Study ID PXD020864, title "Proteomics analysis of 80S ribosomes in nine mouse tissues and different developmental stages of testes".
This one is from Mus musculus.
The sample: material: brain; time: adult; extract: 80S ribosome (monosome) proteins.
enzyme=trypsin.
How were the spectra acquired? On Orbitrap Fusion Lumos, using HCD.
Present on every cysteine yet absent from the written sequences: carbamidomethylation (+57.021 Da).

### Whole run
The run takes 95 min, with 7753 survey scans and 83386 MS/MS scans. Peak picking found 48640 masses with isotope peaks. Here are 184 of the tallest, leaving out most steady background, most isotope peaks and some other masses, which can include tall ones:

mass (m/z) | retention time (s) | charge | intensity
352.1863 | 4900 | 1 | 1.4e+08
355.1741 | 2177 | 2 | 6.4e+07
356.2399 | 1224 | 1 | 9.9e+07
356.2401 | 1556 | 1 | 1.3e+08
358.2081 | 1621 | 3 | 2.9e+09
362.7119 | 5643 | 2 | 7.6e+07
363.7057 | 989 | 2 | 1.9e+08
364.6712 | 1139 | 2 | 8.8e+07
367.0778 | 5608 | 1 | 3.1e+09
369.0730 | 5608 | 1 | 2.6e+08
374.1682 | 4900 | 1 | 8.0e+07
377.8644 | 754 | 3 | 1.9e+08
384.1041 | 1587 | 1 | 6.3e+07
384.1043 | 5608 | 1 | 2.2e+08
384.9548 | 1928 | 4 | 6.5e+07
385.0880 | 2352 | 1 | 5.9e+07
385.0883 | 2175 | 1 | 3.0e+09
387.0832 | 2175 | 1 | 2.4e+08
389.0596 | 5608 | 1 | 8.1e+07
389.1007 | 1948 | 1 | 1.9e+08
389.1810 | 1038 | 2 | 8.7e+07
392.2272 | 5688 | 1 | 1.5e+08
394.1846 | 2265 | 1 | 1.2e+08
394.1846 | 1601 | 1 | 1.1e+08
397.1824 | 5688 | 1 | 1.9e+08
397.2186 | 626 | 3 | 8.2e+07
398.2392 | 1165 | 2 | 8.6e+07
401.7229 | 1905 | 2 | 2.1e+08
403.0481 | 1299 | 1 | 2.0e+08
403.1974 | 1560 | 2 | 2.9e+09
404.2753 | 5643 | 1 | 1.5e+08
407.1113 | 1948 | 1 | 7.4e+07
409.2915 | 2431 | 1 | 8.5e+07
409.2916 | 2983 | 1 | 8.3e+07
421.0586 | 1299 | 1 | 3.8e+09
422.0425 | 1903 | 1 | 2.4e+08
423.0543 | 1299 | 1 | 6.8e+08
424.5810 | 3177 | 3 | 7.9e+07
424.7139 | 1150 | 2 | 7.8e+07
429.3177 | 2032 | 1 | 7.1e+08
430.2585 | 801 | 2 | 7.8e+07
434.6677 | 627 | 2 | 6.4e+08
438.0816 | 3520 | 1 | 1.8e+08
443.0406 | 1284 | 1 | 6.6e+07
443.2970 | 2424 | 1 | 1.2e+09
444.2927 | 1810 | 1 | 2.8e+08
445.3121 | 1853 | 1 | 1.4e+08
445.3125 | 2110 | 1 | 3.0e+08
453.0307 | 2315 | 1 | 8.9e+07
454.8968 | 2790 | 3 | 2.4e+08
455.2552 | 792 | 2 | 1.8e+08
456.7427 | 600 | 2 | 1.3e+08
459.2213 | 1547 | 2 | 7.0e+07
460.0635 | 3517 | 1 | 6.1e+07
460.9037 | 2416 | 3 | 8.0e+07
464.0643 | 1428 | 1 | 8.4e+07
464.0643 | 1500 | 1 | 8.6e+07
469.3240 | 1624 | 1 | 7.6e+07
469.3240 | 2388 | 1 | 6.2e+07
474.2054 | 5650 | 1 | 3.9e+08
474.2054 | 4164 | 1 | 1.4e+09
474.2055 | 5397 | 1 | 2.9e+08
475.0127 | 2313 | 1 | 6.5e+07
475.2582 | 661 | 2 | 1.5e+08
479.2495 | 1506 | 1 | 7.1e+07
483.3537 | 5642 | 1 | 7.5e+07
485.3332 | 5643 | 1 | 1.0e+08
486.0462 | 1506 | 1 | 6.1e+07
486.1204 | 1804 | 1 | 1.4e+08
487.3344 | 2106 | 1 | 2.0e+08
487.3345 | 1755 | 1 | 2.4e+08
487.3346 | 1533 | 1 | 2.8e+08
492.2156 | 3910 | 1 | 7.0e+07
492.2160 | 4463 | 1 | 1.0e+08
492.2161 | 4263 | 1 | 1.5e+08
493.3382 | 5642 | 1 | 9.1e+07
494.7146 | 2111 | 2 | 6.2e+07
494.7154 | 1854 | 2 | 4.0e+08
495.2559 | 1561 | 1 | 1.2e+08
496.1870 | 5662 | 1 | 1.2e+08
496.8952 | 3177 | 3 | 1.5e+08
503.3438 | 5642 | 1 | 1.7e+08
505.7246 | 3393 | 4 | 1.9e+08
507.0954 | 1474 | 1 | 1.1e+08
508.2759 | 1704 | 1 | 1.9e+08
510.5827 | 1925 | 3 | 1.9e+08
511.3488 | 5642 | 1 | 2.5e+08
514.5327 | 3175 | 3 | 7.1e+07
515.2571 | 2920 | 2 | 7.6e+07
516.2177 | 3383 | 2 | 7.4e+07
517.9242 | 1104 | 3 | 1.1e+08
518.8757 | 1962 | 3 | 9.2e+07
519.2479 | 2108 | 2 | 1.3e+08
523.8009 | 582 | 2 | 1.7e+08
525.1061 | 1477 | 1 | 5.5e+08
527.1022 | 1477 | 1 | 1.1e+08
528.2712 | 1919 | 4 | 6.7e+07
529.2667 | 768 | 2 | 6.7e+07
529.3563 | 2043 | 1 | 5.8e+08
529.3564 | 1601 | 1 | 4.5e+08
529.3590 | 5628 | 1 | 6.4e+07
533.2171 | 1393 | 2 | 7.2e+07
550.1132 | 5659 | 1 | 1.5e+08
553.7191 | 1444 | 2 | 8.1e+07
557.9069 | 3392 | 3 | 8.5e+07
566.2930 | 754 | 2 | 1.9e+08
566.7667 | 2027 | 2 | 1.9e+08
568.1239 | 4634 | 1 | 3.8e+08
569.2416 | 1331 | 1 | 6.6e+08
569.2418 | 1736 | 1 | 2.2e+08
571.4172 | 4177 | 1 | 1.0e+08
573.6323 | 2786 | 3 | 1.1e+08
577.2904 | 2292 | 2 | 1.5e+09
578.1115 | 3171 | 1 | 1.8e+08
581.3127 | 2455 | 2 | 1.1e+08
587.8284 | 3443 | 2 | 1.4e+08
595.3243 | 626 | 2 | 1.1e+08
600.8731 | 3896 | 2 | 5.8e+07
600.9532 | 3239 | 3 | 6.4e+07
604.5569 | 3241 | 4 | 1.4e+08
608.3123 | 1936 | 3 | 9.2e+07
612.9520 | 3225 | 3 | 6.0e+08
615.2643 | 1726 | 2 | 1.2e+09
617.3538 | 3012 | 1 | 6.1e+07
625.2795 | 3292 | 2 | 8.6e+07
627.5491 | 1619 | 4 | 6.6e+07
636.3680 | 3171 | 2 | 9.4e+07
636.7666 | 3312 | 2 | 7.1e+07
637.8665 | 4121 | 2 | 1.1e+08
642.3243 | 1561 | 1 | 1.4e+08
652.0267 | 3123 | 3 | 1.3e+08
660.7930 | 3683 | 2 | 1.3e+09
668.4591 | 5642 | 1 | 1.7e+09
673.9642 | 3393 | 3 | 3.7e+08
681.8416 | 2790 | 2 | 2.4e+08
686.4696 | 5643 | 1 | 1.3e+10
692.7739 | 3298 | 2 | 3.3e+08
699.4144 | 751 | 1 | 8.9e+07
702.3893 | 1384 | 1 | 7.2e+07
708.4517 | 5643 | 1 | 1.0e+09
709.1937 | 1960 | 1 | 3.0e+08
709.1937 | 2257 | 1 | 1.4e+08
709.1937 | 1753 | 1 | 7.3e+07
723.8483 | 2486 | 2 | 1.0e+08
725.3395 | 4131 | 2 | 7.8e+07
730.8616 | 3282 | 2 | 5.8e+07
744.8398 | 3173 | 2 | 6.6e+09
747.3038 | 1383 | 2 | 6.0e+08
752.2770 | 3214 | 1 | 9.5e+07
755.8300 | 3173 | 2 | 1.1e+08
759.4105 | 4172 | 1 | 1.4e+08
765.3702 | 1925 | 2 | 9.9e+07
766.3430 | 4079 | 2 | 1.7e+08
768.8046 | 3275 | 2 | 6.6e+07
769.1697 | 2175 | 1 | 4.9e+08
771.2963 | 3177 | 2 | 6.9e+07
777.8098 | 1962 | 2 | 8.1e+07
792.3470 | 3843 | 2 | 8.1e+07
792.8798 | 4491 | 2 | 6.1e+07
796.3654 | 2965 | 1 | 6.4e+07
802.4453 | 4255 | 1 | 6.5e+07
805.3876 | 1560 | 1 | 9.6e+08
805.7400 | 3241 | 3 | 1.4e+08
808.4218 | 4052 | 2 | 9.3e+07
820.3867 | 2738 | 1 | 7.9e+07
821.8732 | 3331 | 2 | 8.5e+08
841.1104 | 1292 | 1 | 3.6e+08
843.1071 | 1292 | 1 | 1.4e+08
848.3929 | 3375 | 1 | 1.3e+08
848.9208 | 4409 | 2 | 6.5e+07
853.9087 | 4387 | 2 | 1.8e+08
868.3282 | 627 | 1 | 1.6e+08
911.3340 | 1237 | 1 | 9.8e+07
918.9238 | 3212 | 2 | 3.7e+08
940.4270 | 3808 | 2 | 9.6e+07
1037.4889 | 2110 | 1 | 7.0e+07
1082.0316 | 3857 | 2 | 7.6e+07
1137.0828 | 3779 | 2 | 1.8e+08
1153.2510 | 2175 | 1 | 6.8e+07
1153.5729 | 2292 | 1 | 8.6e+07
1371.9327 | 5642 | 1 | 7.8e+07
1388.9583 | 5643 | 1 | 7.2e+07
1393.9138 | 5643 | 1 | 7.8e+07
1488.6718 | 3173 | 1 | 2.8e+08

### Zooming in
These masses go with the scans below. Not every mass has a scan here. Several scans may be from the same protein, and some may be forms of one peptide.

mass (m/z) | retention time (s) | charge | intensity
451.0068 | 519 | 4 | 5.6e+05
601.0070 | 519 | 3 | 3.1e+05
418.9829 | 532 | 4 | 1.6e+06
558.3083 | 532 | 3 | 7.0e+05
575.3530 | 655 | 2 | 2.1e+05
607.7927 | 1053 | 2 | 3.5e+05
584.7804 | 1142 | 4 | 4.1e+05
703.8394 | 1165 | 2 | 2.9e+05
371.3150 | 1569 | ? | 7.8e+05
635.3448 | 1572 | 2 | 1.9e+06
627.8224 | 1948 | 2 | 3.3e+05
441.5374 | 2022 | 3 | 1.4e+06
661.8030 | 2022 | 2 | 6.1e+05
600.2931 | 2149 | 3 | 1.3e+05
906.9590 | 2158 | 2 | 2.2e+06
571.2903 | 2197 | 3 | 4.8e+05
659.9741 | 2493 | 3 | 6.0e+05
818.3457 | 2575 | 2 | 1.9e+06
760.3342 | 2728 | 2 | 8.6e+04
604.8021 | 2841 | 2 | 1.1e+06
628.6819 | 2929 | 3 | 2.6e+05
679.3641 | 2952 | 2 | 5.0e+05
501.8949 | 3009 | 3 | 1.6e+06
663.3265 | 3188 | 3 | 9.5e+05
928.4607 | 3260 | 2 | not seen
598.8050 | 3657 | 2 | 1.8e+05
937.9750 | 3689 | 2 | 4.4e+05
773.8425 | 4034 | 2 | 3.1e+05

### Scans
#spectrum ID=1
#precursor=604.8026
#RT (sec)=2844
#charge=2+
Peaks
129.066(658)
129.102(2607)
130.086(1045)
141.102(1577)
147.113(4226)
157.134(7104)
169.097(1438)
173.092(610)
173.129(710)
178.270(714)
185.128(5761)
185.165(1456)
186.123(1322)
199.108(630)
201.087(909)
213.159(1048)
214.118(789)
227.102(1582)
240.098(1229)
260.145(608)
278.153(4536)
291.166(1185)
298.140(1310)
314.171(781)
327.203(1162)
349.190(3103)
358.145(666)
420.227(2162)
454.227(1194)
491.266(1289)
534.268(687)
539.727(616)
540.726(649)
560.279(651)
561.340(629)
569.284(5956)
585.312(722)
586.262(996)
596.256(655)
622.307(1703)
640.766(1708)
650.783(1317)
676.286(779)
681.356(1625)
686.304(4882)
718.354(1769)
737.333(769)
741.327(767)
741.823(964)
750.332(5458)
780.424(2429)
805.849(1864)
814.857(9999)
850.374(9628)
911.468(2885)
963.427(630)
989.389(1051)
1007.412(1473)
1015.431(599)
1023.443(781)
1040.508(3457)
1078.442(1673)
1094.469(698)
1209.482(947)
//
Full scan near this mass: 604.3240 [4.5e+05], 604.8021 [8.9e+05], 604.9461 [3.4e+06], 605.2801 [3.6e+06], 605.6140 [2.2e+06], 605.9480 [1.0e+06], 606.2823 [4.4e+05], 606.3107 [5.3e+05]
Candidate: APEMVNLYSGK
ID confidence: 99%
From: AP2-associated protein kinase 1 (Aak1, Q3UHJ0)
Assigned peaks: 147.113 is y1; 291.166 is y3; 454.227 is y4; 681.356 is y6; 780.424 is y7; 911.468 is y8; 1040.508 is y9; 569.284 is y10^2; 169.097 is b2; 298.140 is b3; 129.102 is y1-H2O; 130.086 is y1-NH3; 186.123 is y2-H2O; 560.279 is y10-H2O^2; 141.102 is a2; 327.203 is internal-VNL; 358.145 is internal-PEM
Another precursor seems to contribute: LAEQAERYDDMAAAMK/3 at m/z 604.95, with 185.128 is b2; 278.153 is y2; 314.171 is b3; 349.190 is y3; 420.227 is y4; 491.266 is y5; 622.307 is y6; 737.333 is y7

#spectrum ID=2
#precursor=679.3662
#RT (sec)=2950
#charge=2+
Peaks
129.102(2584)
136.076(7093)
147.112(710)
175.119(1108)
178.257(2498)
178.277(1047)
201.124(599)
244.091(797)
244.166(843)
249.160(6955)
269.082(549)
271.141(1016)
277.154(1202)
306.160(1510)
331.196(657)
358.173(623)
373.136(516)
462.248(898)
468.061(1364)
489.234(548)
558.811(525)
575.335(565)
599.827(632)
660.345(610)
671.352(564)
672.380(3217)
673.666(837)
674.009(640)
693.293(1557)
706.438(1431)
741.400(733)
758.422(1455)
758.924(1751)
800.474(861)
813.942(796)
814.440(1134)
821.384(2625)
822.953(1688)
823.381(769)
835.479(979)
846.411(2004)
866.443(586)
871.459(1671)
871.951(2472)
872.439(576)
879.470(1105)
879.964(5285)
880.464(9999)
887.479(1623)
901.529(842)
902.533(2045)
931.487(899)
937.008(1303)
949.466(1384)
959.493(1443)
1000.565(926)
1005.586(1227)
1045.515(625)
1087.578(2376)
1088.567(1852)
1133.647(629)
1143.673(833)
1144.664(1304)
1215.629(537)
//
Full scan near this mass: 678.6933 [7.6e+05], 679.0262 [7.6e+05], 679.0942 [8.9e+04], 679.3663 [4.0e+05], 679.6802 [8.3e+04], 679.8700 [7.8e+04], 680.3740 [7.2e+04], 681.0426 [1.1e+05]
Candidate: (carb)-VQSLEGEKLSPK
ID confidence: 40%
From: Microtubule-associated protein 1B (Map1b, P14873), if the peptide is right
Assigned peaks: 147.112 is y1; 244.166 is y2; 331.196 is y3; 887.479 is y8; 1000.565 is y9; 1087.578 is y10; 271.141 is b2; 358.173 is b3; 129.102 is y1-H2O; 741.400 is y7-NH3; 599.827 is y11-NH3^2

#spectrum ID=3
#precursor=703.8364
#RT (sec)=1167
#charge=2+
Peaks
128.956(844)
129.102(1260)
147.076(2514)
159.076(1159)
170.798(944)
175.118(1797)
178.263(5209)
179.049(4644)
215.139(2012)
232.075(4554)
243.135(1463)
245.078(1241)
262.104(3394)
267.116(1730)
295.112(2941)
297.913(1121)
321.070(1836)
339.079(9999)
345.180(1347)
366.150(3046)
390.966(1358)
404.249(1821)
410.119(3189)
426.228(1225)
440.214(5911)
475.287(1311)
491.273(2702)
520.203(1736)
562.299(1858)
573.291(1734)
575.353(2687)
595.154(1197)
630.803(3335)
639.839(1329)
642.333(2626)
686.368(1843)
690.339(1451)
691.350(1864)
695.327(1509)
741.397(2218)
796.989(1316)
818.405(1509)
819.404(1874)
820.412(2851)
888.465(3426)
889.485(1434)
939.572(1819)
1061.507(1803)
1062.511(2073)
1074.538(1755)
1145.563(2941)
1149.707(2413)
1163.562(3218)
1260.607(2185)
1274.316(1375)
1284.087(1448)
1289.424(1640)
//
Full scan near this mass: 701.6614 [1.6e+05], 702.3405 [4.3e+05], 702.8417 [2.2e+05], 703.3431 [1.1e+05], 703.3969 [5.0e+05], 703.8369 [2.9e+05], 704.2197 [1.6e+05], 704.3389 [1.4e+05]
Candidate: RKQNDVFGEADQ
ID confidence: 99%
From: Rab GDP dissociation inhibitor alpha (Gdi1, P50396)
Assigned peaks: 147.076 is y1; 262.104 is y2; 642.333 is b5; 741.397 is b6; 888.465 is b7; 1074.538 is b9; 1145.563 is b10; 573.291 is b10^2; 1260.607 is b11; 630.803 is b11^2; 245.078 is y2-NH3; 695.327 is precursor-NH3^2

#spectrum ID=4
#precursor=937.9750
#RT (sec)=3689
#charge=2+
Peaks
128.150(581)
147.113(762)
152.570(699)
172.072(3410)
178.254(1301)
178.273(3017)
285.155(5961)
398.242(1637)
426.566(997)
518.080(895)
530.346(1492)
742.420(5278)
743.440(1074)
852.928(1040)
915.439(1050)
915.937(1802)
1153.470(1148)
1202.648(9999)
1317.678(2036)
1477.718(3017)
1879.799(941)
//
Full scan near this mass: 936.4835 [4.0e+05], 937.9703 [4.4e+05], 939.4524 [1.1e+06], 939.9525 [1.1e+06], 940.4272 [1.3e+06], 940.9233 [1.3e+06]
Candidate: (carb)-QLICDPSYIPDRVQK
ID confidence: 90%
From: Rab GDP dissociation inhibitor alpha (Gdi1, P50396)
Assigned peaks: 147.113 is y1; 530.346 is y4; 742.420 is y6; 1202.648 is y10; 1317.678 is y11; 1477.718 is y12; 172.072 is b1; 285.155 is b2; 398.242 is b3

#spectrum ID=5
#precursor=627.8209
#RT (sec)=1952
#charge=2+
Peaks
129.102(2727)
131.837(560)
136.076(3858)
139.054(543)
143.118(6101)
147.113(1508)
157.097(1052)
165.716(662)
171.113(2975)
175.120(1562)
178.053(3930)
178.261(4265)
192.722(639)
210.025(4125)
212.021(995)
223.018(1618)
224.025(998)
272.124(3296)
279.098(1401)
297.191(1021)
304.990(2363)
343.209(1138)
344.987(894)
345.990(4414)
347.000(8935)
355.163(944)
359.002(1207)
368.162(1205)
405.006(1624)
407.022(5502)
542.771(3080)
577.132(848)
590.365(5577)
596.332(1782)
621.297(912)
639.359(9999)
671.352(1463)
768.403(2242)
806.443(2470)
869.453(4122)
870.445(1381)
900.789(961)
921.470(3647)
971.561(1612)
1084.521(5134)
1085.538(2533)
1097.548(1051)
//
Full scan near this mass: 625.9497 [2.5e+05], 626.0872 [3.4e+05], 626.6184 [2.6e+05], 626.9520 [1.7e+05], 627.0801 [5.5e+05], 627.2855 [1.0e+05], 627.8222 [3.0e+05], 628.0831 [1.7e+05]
Candidate: AVYDTDPAKFK
ID confidence: 99%
From: Glycolipid transfer protein (Gltp, Q9JL62)
Assigned peaks: 147.113 is y1; 590.365 is y5; 806.443 is y7; 921.470 is y8; 542.771 is y9^2; 171.113 is b2; 129.102 is y1-H2O; 143.118 is a2; 297.191 is internal-PAK; 136.076 is immonium Y

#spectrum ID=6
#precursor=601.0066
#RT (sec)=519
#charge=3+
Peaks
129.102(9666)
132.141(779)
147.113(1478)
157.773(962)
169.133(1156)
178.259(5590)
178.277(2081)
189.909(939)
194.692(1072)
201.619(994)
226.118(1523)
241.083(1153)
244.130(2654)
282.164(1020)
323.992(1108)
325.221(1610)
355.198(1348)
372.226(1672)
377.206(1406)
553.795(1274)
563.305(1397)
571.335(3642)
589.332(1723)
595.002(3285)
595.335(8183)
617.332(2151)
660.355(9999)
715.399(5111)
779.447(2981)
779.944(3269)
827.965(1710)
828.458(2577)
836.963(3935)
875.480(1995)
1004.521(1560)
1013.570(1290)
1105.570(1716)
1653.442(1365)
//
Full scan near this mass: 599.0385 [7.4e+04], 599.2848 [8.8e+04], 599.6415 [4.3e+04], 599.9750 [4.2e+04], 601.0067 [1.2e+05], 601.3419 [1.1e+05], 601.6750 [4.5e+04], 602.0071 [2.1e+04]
Candidate: KDKPVKTESKPSVTEK
ID confidence: 99%
From: Microtubule-associated protein 1B (Map1b, P14873)
Assigned peaks: 147.113 is y1; 377.206 is y3; 563.305 is y5; 660.355 is y6; 875.480 is y8; 1004.521 is y9; 1105.570 is y10; 617.332 is y11^2; 715.399 is y13^2; 779.447 is y14^2; 836.963 is y15^2; 244.130 is b2; 372.226 is b3; 1013.570 is b9; 571.335 is b10^2; 827.965 is b15^2; 129.102 is y1-H2O; 828.458 is y15-NH3^2; 226.118 is b2-H2O; 355.198 is b3-NH3; 595.002 is precursor-H2O^3; 595.335 is precursor-NH3^3; 779.944 is y14^2 13C

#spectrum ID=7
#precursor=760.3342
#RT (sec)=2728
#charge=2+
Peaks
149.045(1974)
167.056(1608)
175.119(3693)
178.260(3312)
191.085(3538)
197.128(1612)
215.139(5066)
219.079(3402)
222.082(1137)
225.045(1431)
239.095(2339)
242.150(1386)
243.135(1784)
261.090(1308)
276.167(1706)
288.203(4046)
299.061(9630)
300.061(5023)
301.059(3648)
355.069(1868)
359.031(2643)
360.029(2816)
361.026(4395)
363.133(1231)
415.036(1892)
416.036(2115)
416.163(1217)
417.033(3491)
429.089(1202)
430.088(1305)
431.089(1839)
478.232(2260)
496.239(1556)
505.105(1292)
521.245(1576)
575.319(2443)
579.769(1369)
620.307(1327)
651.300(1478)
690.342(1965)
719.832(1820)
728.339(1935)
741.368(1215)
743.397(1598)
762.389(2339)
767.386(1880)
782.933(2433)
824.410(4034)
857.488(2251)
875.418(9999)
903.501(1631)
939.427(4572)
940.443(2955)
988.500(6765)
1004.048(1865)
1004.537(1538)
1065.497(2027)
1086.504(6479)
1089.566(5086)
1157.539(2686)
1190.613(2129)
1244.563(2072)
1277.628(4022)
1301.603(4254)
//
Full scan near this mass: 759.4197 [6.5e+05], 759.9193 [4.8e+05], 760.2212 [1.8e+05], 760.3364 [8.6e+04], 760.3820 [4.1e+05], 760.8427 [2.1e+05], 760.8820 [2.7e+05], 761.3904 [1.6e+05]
Candidate: M(ox)AGSAFDFENMKR
ID confidence: 99%
From: Rab GDP dissociation inhibitor alpha (Gdi1, P50396)
Assigned peaks: 175.119 is y1; 824.410 is y6; 939.427 is y7; 1086.504 is y8; 1157.539 is y9; 1244.563 is y10; 1301.603 is y11; 651.300 is y11^2; 219.079 is b2; 363.133 is b4; 416.163 is b5-H2O; 191.085 is a2; 728.339 is precursor-CH4SO^2

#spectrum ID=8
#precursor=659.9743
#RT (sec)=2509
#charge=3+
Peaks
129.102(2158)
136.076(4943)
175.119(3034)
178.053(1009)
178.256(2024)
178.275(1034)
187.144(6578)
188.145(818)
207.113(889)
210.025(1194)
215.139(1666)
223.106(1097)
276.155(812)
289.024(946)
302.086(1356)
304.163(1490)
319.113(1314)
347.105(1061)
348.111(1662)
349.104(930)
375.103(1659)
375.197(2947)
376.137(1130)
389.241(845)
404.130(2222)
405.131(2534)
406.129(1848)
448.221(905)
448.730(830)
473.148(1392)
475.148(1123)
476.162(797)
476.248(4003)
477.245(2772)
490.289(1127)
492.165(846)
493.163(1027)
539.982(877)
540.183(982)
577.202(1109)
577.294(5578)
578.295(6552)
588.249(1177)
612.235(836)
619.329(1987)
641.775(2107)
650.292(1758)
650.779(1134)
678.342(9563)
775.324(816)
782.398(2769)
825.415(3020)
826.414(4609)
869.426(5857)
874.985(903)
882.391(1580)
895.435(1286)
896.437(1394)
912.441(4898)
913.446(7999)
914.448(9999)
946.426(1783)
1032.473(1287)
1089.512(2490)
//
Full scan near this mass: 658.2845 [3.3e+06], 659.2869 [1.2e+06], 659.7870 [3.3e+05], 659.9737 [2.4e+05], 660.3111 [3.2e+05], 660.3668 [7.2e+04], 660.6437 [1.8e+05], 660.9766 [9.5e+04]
Candidate: TIKSPCDSGYSYETIEK
ID confidence: 99%
From: Microtubule-associated protein 1B (Map1b, P14873)
Assigned peaks: 276.155 is y2; 389.241 is y3; 490.289 is y4; 619.329 is y5; 782.398 is y6; 869.426 is y7; 1032.473 is y8; 1089.512 is y9; 882.391 is y15^2; 215.139 is b2; 946.426 is b9; 129.102 is y1-H2O; 187.144 is a2; 136.076 is immonium Y; 188.145 is a2 13C

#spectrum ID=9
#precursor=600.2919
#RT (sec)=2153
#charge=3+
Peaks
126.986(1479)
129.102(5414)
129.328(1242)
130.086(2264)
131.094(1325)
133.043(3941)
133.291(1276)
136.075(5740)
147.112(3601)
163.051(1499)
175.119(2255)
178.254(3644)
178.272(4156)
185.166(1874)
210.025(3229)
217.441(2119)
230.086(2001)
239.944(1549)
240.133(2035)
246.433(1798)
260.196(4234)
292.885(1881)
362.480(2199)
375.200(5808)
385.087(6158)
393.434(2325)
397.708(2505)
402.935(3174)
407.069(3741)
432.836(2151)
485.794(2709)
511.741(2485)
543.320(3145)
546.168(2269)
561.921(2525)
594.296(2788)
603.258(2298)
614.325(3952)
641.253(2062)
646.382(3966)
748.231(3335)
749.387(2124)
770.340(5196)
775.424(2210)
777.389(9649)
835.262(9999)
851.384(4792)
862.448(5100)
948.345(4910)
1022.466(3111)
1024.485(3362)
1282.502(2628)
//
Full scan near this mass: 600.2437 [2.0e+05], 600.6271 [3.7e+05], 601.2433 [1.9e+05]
Candidate: SALRDAYCSEEKELK
ID confidence: 99%
From: Microtubule-associated protein 1B (Map1b, P14873)
Assigned peaks: 147.112 is y1; 260.196 is y2; 646.382 is y5; 775.424 is y6; 862.448 is y7; 1022.466 is y8; 511.741 is y8^2; 614.325 is b6; 777.389 is b7; 770.340 is b13^2; 129.102 is y1-H2O; 130.086 is y1-NH3; 594.296 is precursor-H2O^3; 133.043 is immonium C(cam); 136.075 is immonium Y

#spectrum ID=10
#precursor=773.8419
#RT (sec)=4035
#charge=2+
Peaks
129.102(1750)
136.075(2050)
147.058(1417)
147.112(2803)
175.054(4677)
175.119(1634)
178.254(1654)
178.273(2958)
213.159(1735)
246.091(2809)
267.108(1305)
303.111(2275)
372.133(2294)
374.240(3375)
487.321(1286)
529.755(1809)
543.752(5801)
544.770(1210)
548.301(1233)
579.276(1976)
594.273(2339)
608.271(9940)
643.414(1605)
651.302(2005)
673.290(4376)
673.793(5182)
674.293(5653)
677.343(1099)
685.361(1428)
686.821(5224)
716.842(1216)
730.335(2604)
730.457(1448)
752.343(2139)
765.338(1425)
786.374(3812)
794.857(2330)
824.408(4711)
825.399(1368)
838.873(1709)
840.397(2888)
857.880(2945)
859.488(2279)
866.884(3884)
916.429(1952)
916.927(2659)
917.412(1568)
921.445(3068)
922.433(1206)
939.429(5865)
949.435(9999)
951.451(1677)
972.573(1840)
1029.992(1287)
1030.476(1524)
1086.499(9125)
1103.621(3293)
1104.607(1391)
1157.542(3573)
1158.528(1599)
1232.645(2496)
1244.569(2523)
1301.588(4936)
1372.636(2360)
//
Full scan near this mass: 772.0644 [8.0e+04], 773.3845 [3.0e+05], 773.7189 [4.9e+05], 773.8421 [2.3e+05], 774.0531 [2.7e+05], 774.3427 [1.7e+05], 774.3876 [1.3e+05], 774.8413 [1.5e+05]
Against scan 7, the neutral mass is about 27.02 Da heavier. Shared peaks include that scan's y1, y6, y7, y8, y9, y10, y11 and y11^2. Moved by the same mass: scan 7's b2 to 246.091.
Candidate: (carb)-MAGSAFDFENMKR
ID confidence: 90%
From: Rab GDP dissociation inhibitor alpha (Gdi1, P50396)
Assigned peaks: 175.119 is y1; 548.301 is y4; 677.343 is y5; 824.408 is y6; 939.429 is y7; 1086.499 is y8; 543.752 is y8^2; 1157.542 is y9; 579.276 is y9^2; 1244.569 is y10; 1301.588 is y11; 651.302 is y11^2; 1372.636 is y12; 686.821 is y12^2; 175.054 is b1; 246.091 is b2; 303.111 is b3; 372.133 is b4-H2O; 147.058 is a1; 765.338 is precursor-NH3^2

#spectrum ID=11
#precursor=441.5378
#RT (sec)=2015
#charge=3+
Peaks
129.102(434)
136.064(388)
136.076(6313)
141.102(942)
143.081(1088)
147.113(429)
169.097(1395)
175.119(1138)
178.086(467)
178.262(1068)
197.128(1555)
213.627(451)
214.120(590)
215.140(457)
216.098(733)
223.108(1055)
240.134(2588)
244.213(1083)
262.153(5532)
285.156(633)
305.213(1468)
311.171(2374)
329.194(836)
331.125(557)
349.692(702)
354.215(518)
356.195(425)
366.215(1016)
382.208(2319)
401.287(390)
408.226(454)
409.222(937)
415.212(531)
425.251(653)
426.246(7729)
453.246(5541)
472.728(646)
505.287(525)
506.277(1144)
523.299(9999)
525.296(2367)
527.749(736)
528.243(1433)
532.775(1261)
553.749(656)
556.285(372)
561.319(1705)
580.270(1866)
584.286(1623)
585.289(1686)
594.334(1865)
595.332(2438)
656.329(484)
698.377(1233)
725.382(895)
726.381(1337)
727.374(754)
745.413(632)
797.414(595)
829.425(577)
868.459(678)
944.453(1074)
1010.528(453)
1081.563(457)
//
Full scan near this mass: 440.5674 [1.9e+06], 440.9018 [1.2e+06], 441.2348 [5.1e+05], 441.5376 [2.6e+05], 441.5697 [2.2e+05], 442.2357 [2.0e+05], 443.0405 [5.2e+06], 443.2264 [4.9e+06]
Candidate: YSQDMHCLIR
ID confidence: 99%
From: AP2-associated protein kinase 1 (Aak1, Q3UHJ0)
Assigned peaks: 175.119 is y1; 401.287 is y3; 561.319 is y4; 698.377 is y5; 349.692 is y5^2; 829.425 is y6; 415.212 is y6^2; 944.453 is y7; 472.728 is y7^2; 580.270 is y9^2; 527.749 is y8-H2O^2; 528.243 is y8-NH3^2; 223.108 is a2; 331.125 is internal-SQD; 136.076 is immonium Y

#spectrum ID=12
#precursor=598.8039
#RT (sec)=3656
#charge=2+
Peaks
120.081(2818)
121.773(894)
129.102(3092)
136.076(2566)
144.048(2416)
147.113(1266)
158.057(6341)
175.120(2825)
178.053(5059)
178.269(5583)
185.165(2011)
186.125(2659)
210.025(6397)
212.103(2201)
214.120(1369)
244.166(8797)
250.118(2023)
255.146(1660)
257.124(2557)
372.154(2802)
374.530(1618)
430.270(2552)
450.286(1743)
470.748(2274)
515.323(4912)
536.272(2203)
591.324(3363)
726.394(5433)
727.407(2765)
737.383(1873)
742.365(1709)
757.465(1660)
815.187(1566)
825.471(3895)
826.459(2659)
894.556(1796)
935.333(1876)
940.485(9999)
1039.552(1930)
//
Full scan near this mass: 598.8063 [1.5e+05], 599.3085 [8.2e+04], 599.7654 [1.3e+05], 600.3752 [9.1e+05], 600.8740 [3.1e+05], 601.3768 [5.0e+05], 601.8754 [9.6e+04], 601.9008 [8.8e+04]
Candidate: (carb)-NVDVEFFKR
ID confidence: 85%
From: Microtubule-associated protein 1B (Map1b, P14873)
Assigned peaks: 175.120 is y1; 450.286 is y3; 726.394 is y5; 825.471 is y6; 940.485 is y7; 470.748 is y7^2; 1039.552 is y8; 158.057 is b1; 257.124 is b2; 372.154 is b3; 120.081 is immonium F

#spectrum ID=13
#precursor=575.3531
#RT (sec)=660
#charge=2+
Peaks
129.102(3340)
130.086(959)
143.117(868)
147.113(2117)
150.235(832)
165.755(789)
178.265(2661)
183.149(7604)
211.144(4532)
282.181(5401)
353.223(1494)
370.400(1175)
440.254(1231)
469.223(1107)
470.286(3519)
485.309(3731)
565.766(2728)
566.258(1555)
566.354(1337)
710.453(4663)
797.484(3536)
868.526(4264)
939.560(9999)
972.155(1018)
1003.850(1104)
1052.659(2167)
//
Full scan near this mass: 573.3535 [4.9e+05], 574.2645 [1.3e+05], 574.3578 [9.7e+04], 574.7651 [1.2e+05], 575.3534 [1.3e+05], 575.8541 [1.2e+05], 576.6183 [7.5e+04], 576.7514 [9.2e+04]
Candidate: PLAASPKPGALK
ID confidence: 99%
From: Microtubule-associated protein 1B (Map1b, P14873)
Assigned peaks: 147.113 is y1; 485.309 is y5; 710.453 is y7; 797.484 is y8; 868.526 is y9; 939.560 is y10; 470.286 is y10^2; 1052.659 is y11; 211.144 is b2; 282.181 is b3; 353.223 is b4; 440.254 is b5; 129.102 is y1-H2O; 130.086 is y1-NH3; 183.149 is a2; 566.354 is precursor-H2O^2

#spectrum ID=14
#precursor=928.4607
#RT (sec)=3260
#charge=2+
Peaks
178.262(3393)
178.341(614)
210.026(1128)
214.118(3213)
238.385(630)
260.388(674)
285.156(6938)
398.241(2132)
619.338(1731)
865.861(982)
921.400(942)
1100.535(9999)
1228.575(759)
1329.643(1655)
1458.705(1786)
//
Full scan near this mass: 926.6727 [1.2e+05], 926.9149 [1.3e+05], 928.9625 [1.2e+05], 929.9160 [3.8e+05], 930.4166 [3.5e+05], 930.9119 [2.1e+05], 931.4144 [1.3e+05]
Candidate: (carb)-AVAIETQPAQGESDAVAR
ID confidence: 40%
From: Microtubule-associated protein 6 (Map6, Q7TSJ2), if the peptide is right
Assigned peaks: 1100.535 is y11; 1329.643 is y13; 214.118 is b2; 285.156 is b3; 398.241 is b4

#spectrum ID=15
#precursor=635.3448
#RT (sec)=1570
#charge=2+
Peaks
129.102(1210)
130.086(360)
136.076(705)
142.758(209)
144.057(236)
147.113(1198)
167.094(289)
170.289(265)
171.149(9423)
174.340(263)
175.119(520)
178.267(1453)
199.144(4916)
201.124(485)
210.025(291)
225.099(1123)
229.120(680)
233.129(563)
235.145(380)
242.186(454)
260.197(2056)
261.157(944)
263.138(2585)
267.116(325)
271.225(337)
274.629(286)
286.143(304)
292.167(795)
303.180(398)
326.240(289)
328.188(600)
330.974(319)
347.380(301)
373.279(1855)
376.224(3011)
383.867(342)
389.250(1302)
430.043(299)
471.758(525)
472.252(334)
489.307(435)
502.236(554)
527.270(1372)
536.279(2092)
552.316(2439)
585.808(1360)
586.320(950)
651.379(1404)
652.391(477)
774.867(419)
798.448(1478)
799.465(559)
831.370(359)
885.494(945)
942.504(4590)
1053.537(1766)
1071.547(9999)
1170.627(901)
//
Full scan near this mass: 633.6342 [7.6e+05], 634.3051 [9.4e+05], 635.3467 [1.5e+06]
Candidate: VVEGSFVYKGGK
ID confidence: 99%
From: Rab GDP dissociation inhibitor alpha (Gdi1, P50396)
Assigned peaks: 147.113 is y1; 261.157 is y3; 389.250 is y4; 552.316 is y5; 651.379 is y6; 798.448 is y7; 885.494 is y8; 942.504 is y9; 471.758 is y9^2; 1071.547 is y10; 536.279 is y10^2; 1170.627 is y11; 585.808 is y11^2; 199.144 is b2; 328.188 is b3; 129.102 is y1-H2O; 130.086 is y1-NH3; 1053.537 is y10-H2O; 527.270 is y10-H2O^2; 171.149 is a2; 201.124 is internal-VE-CO; 229.120 is internal-VE; 235.145 is internal-VY-CO; 263.138 is internal-VY; 292.167 is internal-YK; 136.076 is immonium Y

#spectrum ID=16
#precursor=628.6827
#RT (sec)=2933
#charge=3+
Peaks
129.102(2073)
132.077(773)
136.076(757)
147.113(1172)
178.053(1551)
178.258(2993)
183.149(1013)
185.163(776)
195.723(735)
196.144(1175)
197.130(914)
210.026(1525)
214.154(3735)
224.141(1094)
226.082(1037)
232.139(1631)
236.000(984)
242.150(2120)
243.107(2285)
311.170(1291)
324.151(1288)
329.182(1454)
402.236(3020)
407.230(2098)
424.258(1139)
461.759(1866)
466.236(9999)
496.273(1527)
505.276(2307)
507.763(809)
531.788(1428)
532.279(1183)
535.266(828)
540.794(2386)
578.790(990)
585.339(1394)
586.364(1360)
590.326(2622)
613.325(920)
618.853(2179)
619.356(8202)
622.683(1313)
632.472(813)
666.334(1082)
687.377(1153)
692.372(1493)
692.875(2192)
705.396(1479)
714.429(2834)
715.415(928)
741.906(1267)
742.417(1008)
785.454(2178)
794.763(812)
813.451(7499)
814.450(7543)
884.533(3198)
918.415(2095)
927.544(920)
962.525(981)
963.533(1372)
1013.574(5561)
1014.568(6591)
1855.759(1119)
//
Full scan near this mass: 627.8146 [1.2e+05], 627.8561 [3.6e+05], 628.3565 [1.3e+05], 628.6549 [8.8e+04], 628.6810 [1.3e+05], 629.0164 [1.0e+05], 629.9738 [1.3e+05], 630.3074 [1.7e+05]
Candidate: RILSDVTHSAVFGVPASK
ID confidence: 99%
From: AP2-associated protein kinase 1 (Aak1, Q3UHJ0)
Assigned peaks: 147.113 is y1; 402.236 is y4; 705.396 is y7; 962.525 is y10; 585.339 is b5; 785.454 is b7; 461.759 is b8^2; 505.276 is b9^2; 540.794 is b10^2; 590.326 is b11^2; 692.372 is b13^2; 741.906 is b14^2; 129.102 is y1-H2O; 242.150 is y5-H2O^2; 687.377 is y7-H2O; 496.273 is b9-H2O^2; 531.788 is b10-H2O^2; 532.279 is b10-NH3^2; 622.683 is precursor-H2O^3; 692.875 is b13^2 13C

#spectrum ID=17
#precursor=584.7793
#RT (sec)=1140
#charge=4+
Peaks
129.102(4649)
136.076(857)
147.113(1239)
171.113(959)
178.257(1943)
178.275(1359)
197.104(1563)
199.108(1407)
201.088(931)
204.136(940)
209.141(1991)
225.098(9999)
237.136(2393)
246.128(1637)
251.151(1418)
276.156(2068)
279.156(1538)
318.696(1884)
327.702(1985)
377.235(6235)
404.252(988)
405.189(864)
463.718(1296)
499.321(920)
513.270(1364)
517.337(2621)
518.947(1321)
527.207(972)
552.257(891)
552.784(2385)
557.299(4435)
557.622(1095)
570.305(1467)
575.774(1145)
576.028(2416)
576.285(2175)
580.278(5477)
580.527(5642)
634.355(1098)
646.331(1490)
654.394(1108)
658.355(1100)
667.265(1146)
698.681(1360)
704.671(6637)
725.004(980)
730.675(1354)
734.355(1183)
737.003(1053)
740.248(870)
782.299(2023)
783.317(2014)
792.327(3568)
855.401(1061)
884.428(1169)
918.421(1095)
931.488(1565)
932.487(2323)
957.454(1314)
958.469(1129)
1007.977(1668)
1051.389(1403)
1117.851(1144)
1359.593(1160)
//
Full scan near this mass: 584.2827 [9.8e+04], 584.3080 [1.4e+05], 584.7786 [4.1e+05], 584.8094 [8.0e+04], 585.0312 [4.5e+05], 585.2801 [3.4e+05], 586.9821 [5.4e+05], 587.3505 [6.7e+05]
Candidate: HSPTEDDESAKAEADVHLKEK
ID confidence: 99%
From: Microtubule-associated protein 1B (Map1b, P14873)
Assigned peaks: 147.113 is y1; 276.156 is y2; 404.252 is y3; 517.337 is y4; 654.394 is y5; 327.702 is y5^2; 377.235 is y6^2; 570.305 is y10^2; 634.355 is y11^2; 518.947 is y14^3; 957.454 is y17^2; 1007.977 is y18^2; 704.671 is y19^3; 225.098 is b2; 667.265 is b6; 782.299 is b7; 792.327 is b15^2; 730.675 is b20^3; 129.102 is y1-H2O; 499.321 is y4-H2O; 318.696 is y5-H2O^2; 884.428 is y16-NH3^2; 405.189 is b4-H2O; 1051.389 is b10-H2O; 783.317 is b15-H2O^2; 197.104 is a2; 580.278 is precursor-H2O^4; 580.527 is precursor-NH3^4; 171.113 is internal-PT-CO; 199.108 is internal-PT; 201.088 is internal-AE; 209.141 is internal-VH-CO; 237.136 is internal-VH; 251.151 is internal-HL

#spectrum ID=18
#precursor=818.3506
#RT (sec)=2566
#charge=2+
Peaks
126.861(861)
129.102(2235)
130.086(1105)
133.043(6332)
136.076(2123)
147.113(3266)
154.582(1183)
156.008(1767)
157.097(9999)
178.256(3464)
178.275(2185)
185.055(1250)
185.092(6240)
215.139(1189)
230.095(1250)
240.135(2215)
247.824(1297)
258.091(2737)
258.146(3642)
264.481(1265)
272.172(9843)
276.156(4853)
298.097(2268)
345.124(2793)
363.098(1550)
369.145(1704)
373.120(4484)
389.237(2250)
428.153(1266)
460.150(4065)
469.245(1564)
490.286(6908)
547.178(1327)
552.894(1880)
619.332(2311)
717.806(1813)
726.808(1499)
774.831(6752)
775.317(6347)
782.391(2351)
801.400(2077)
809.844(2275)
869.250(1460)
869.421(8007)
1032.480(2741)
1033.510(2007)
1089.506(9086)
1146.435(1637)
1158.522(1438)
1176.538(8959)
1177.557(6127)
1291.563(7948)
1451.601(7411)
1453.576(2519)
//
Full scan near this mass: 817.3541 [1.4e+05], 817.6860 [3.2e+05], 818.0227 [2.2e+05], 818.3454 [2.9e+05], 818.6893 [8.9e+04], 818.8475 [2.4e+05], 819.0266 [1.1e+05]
Against scan 8, the neutral mass is about 342.21 Da lighter. The peaks in common include that scan's y2, y3, y4, y5, y6, y7, y8 and y9.
Candidate: SPCDSGYSYETIEK
ID confidence: 90%
From: Microtubule-associated protein 1B (Map1b, P14873)
Assigned peaks: 147.113 is y1; 276.156 is y2; 389.237 is y3; 490.286 is y4; 619.332 is y5; 782.391 is y6; 869.421 is y7; 1032.480 is y8; 1089.506 is y9; 1176.538 is y10; 1291.563 is y11; 1451.601 is y12; 774.831 is y13^2; 185.092 is b2; 345.124 is b3; 460.150 is b4; 547.178 is b5; 129.102 is y1-H2O; 130.086 is y1-NH3; 258.146 is y2-H2O; 1158.522 is y10-H2O; 157.097 is a2; 809.844 is precursor-NH3^2; 215.139 is internal-TI; 230.095 is internal-PC-CO; 258.091 is internal-PC; 363.098 is internal-CDS; 133.043 is immonium C(cam); 136.076 is immonium Y

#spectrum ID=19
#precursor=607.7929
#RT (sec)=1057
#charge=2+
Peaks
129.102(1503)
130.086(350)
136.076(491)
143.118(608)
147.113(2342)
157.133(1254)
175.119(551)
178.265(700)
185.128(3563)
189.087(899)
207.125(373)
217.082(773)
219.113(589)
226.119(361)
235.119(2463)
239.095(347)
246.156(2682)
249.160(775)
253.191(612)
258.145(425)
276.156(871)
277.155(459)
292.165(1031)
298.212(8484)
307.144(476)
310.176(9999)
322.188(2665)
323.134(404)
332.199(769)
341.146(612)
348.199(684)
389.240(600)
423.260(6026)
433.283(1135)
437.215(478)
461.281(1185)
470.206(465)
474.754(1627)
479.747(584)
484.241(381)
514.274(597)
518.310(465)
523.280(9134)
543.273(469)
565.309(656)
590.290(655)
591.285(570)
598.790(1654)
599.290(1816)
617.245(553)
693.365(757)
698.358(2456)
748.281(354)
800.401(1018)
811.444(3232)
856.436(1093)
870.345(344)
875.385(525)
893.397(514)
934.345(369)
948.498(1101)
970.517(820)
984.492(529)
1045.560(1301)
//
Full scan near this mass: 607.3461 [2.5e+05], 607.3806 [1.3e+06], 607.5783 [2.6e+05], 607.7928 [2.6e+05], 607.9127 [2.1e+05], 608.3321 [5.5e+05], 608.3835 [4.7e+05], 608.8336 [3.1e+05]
Candidate: ETQYQKDFR
ID confidence: 90%
From: Microtubule-associated protein 6 (Map6, Q7TSJ2)
Assigned peaks: 175.119 is y1; 322.188 is y2; 437.215 is y3; 565.309 is y4; 693.365 is y5; 856.436 is y6; 984.492 is y7; 543.273 is y8^2; 893.397 is b7; 484.241 is y7-NH3^2; 341.146 is b3-H2O; 875.385 is b7-H2O; 598.790 is precursor-H2O^2; 136.076 is immonium Y; 599.290 is precursor-H2O^2 13C

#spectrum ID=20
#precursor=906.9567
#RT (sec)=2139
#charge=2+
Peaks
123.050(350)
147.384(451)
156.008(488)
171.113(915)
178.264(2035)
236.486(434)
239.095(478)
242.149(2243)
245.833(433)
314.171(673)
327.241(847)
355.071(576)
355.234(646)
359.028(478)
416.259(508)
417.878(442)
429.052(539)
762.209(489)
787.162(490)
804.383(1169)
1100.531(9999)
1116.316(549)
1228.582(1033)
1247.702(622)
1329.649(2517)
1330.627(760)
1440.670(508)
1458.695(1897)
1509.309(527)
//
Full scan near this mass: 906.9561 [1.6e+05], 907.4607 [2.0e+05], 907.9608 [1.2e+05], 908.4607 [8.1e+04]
Candidate: AVAIETQPAQGESDAVAR
ID confidence: 90%
From: Microtubule-associated protein 6 (Map6, Q7TSJ2)
Assigned peaks: 416.259 is y4; 804.383 is y8; 1100.531 is y11; 1228.582 is y12; 1329.649 is y13; 1458.695 is y14; 171.113 is b2; 242.149 is b3; 355.234 is b4; 1440.670 is y14-H2O; 327.241 is a4; 314.171 is internal-AIE

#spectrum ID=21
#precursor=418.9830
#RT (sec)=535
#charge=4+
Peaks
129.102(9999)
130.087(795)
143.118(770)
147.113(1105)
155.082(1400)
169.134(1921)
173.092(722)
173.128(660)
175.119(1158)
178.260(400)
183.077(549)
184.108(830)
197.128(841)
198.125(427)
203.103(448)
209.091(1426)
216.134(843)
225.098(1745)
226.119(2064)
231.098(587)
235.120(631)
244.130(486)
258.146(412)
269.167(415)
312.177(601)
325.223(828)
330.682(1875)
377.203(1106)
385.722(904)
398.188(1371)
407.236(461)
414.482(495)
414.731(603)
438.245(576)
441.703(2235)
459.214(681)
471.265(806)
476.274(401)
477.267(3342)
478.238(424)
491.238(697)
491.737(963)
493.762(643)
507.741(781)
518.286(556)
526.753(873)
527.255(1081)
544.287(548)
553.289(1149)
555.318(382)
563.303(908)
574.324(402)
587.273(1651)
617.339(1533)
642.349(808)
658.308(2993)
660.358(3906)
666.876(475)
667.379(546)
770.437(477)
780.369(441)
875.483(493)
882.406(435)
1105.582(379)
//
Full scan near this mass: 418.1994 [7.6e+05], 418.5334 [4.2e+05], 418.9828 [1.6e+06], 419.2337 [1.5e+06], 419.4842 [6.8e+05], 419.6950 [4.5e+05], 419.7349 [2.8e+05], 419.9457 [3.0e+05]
Relative to scan 6, the neutral mass is about 128.10 Da lighter. Shared peaks include that scan's y1, y3, y5, y6, y8, y10 and y11^2. Shifted by that mass: scan 6's b3 to 244.130 (b2 here).
Candidate: DKPVKTESKPSVTEK
ID confidence: 99%
From: Microtubule-associated protein 1B (Map1b, P14873)
Assigned peaks: 147.113 is y1; 377.203 is y3; 476.274 is y4; 563.303 is y5; 660.358 is y6; 330.682 is y6^2; 875.483 is y8; 438.245 is y8^2; 1105.582 is y10; 553.289 is y10^2; 617.339 is y11^2; 666.876 is y12^2; 477.267 is y13^3; 244.130 is b2; 129.102 is y1-H2O; 130.087 is y1-NH3; 258.146 is y2-H2O; 642.349 is y6-H2O; 770.437 is y7-H2O; 385.722 is y7-H2O^2; 493.762 is y9-H2O^2; 544.287 is y10-H2O^2; 226.119 is b2-H2O; 216.134 is a2; 414.482 is precursor-H2O^4; 414.731 is precursor-NH3^4; 325.223 is internal-KPV; 555.318 is internal-PVKTE; 667.379 is y12^2 13C

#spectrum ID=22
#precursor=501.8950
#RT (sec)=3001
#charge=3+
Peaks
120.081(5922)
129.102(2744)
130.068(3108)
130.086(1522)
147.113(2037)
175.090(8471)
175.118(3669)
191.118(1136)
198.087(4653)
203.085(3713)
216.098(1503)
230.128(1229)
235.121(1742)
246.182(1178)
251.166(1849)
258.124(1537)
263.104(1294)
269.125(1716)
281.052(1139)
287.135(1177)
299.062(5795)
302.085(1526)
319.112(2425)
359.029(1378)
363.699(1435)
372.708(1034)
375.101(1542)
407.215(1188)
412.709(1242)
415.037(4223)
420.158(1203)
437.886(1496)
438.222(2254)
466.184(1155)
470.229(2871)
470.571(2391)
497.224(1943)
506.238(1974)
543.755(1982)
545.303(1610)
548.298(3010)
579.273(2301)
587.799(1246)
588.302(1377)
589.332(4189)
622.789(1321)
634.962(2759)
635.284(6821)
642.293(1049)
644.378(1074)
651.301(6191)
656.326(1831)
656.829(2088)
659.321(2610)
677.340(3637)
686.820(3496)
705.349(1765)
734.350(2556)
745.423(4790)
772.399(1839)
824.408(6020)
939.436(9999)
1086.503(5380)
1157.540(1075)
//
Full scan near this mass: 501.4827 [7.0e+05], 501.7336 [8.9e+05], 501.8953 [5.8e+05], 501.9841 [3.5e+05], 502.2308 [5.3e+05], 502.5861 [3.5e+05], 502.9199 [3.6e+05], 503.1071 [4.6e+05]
Relative to scan 7, this peptide measures about 15.99 Da lighter. Shared peaks include that scan's y1, y6, y7, y8, y9 and y11^2. Moved by the same mass: that scan's b2 to 203.085.
Candidate: MAGSAFDFENMKR
ID confidence: 99%
From: Rab GDP dissociation inhibitor alpha (Gdi1, P50396)
Assigned peaks: 175.118 is y1; 548.298 is y4; 677.340 is y5; 824.408 is y6; 412.709 is y6^2; 939.436 is y7; 1086.503 is y8; 543.755 is y8^2; 1157.540 is y9; 579.273 is y9^2; 622.789 is y10^2; 651.301 is y11^2; 686.820 is y12^2; 203.085 is b2; 642.293 is y11-H2O^2; 175.090 is a2; 198.087 is internal-AGS-H2O; 216.098 is internal-AGS; 263.104 is internal-FD; 287.135 is internal-AGSA; 120.081 is immonium F
Another precursor seems to contribute: VKEGMNIVEAMER/3 at m/z 502.59, with 506.238 is y4; 635.284 is y5; 659.321 is b6; 734.350 is y6; 772.399 is b7

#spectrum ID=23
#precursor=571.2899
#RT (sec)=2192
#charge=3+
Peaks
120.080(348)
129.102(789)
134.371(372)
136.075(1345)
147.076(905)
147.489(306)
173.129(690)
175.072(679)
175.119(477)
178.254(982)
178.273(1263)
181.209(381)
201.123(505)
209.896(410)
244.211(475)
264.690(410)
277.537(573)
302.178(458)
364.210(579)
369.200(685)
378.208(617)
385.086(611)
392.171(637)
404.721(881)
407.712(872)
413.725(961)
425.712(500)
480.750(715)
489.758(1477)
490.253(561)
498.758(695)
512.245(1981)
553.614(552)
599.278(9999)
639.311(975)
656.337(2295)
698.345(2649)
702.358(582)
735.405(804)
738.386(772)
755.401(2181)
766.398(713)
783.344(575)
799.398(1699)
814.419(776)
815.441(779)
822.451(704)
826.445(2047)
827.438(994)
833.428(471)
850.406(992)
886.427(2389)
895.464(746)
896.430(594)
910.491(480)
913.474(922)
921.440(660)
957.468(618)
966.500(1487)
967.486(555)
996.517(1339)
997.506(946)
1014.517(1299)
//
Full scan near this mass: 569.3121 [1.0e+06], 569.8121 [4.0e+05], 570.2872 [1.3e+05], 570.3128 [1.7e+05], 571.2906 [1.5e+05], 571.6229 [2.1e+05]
Candidate: QIREEVASTVSSSYR
ID confidence: 99%
From: Microtubule-associated protein 6 (Map6, Q7TSJ2)
Assigned peaks: 175.119 is y1; 512.245 is y4; 599.278 is y5; 698.345 is y6; 799.398 is y7; 886.427 is y8; 957.468 is y9; 656.337 is b5; 755.401 is b6; 378.208 is b6^2; 826.445 is b7; 413.725 is b7^2; 913.474 is b8; 1014.517 is b9; 639.311 is b5-NH3; 738.386 is b6-NH3; 369.200 is b6-H2O^2; 404.721 is b7-H2O^2; 895.464 is b8-H2O; 996.517 is b9-H2O; 997.506 is b9-NH3; 498.758 is b9-H2O^2; 147.076 is internal-SS-CO; 173.129 is internal-TV-CO; 175.072 is internal-SS; 201.123 is internal-TV; 136.075 is immonium Y

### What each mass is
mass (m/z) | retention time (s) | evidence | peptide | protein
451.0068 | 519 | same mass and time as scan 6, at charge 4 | KDKPVKTESKPSVTEK | Map1b
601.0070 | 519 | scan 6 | KDKPVKTESKPSVTEK | Map1b
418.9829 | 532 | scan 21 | DKPVKTESKPSVTEK | Map1b
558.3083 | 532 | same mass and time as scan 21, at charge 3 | DKPVKTESKPSVTEK | Map1b
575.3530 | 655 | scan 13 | PLAASPKPGALK | Map1b
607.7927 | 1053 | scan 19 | ETQYQKDFR | Map6
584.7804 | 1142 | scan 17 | HSPTEDDESAKAEADVHLKEK | Map1b
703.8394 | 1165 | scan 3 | RKQNDVFGEADQ | Gdi1
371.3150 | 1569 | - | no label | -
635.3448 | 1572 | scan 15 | VVEGSFVYKGGK | Gdi1
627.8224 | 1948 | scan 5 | AVYDTDPAKFK | Gltp
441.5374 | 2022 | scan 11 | YSQDMHCLIR | Aak1
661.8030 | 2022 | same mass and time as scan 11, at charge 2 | YSQDMHCLIR | Aak1
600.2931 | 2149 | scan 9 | SALRDAYCSEEKELK | Map1b
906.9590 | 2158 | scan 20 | AVAIETQPAQGESDAVAR | Map6
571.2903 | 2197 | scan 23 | QIREEVASTVSSSYR | Map6
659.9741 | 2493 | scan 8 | TIKSPCDSGYSYETIEK | Map1b
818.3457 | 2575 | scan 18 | SPCDSGYSYETIEK | Map1b
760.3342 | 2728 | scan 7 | M(ox)AGSAFDFENMKR | Gdi1
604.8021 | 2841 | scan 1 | APEMVNLYSGK | Aak1
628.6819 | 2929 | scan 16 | RILSDVTHSAVFGVPASK | Aak1
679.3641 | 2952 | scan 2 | (carb)-VQSLEGEKLSPK (only a guess) | Map1b, if the peptide is right
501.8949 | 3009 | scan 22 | MAGSAFDFENMKR | Gdi1
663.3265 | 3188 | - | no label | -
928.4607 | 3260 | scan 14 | (carb)-AVAIETQPAQGESDAVAR (only a guess) | Map6, if the peptide is right
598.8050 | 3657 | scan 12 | (carb)-NVDVEFFKR | Map1b
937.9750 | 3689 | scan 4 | (carb)-QLICDPSYIPDRVQK | Gdi1
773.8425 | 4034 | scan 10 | (carb)-MAGSAFDFENMKR | Gdi1

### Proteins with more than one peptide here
- Scans 1, 11 and 16: 3 peptides of AP2-associated protein kinase 1 (Aak1, Q3UHJ0). These scans cover residues 227-237, 282-291 and 632-649 of its 959 residues.
- Scans 3, 4, 7, 10, 15 and 22: 4 peptides of Rab GDP dissociation inhibitor alpha (Gdi1, P50396). These scans cover residues 104-115, 279-293 and 424-447 of its 447 residues.
- Scans 6, 8, 9, 12, 13, 17, 18 and 21: 8 peptides of Microtubule-associated protein 1B (Map1b, P14873). These scans cover residues 590-605, 966-986, 1217-1231, 1908-1924, 2263-2274 and 2367-2375 of its 2464 residues. Scan 2 may belong here too.
- Scans 19, 20 and 23: 3 peptides of Microtubule-associated protein 6 (Map6, Q7TSJ2). These scans cover residues 60-77, 151-159 and 417-431 of its 906 residues. Scan 14 may belong here too.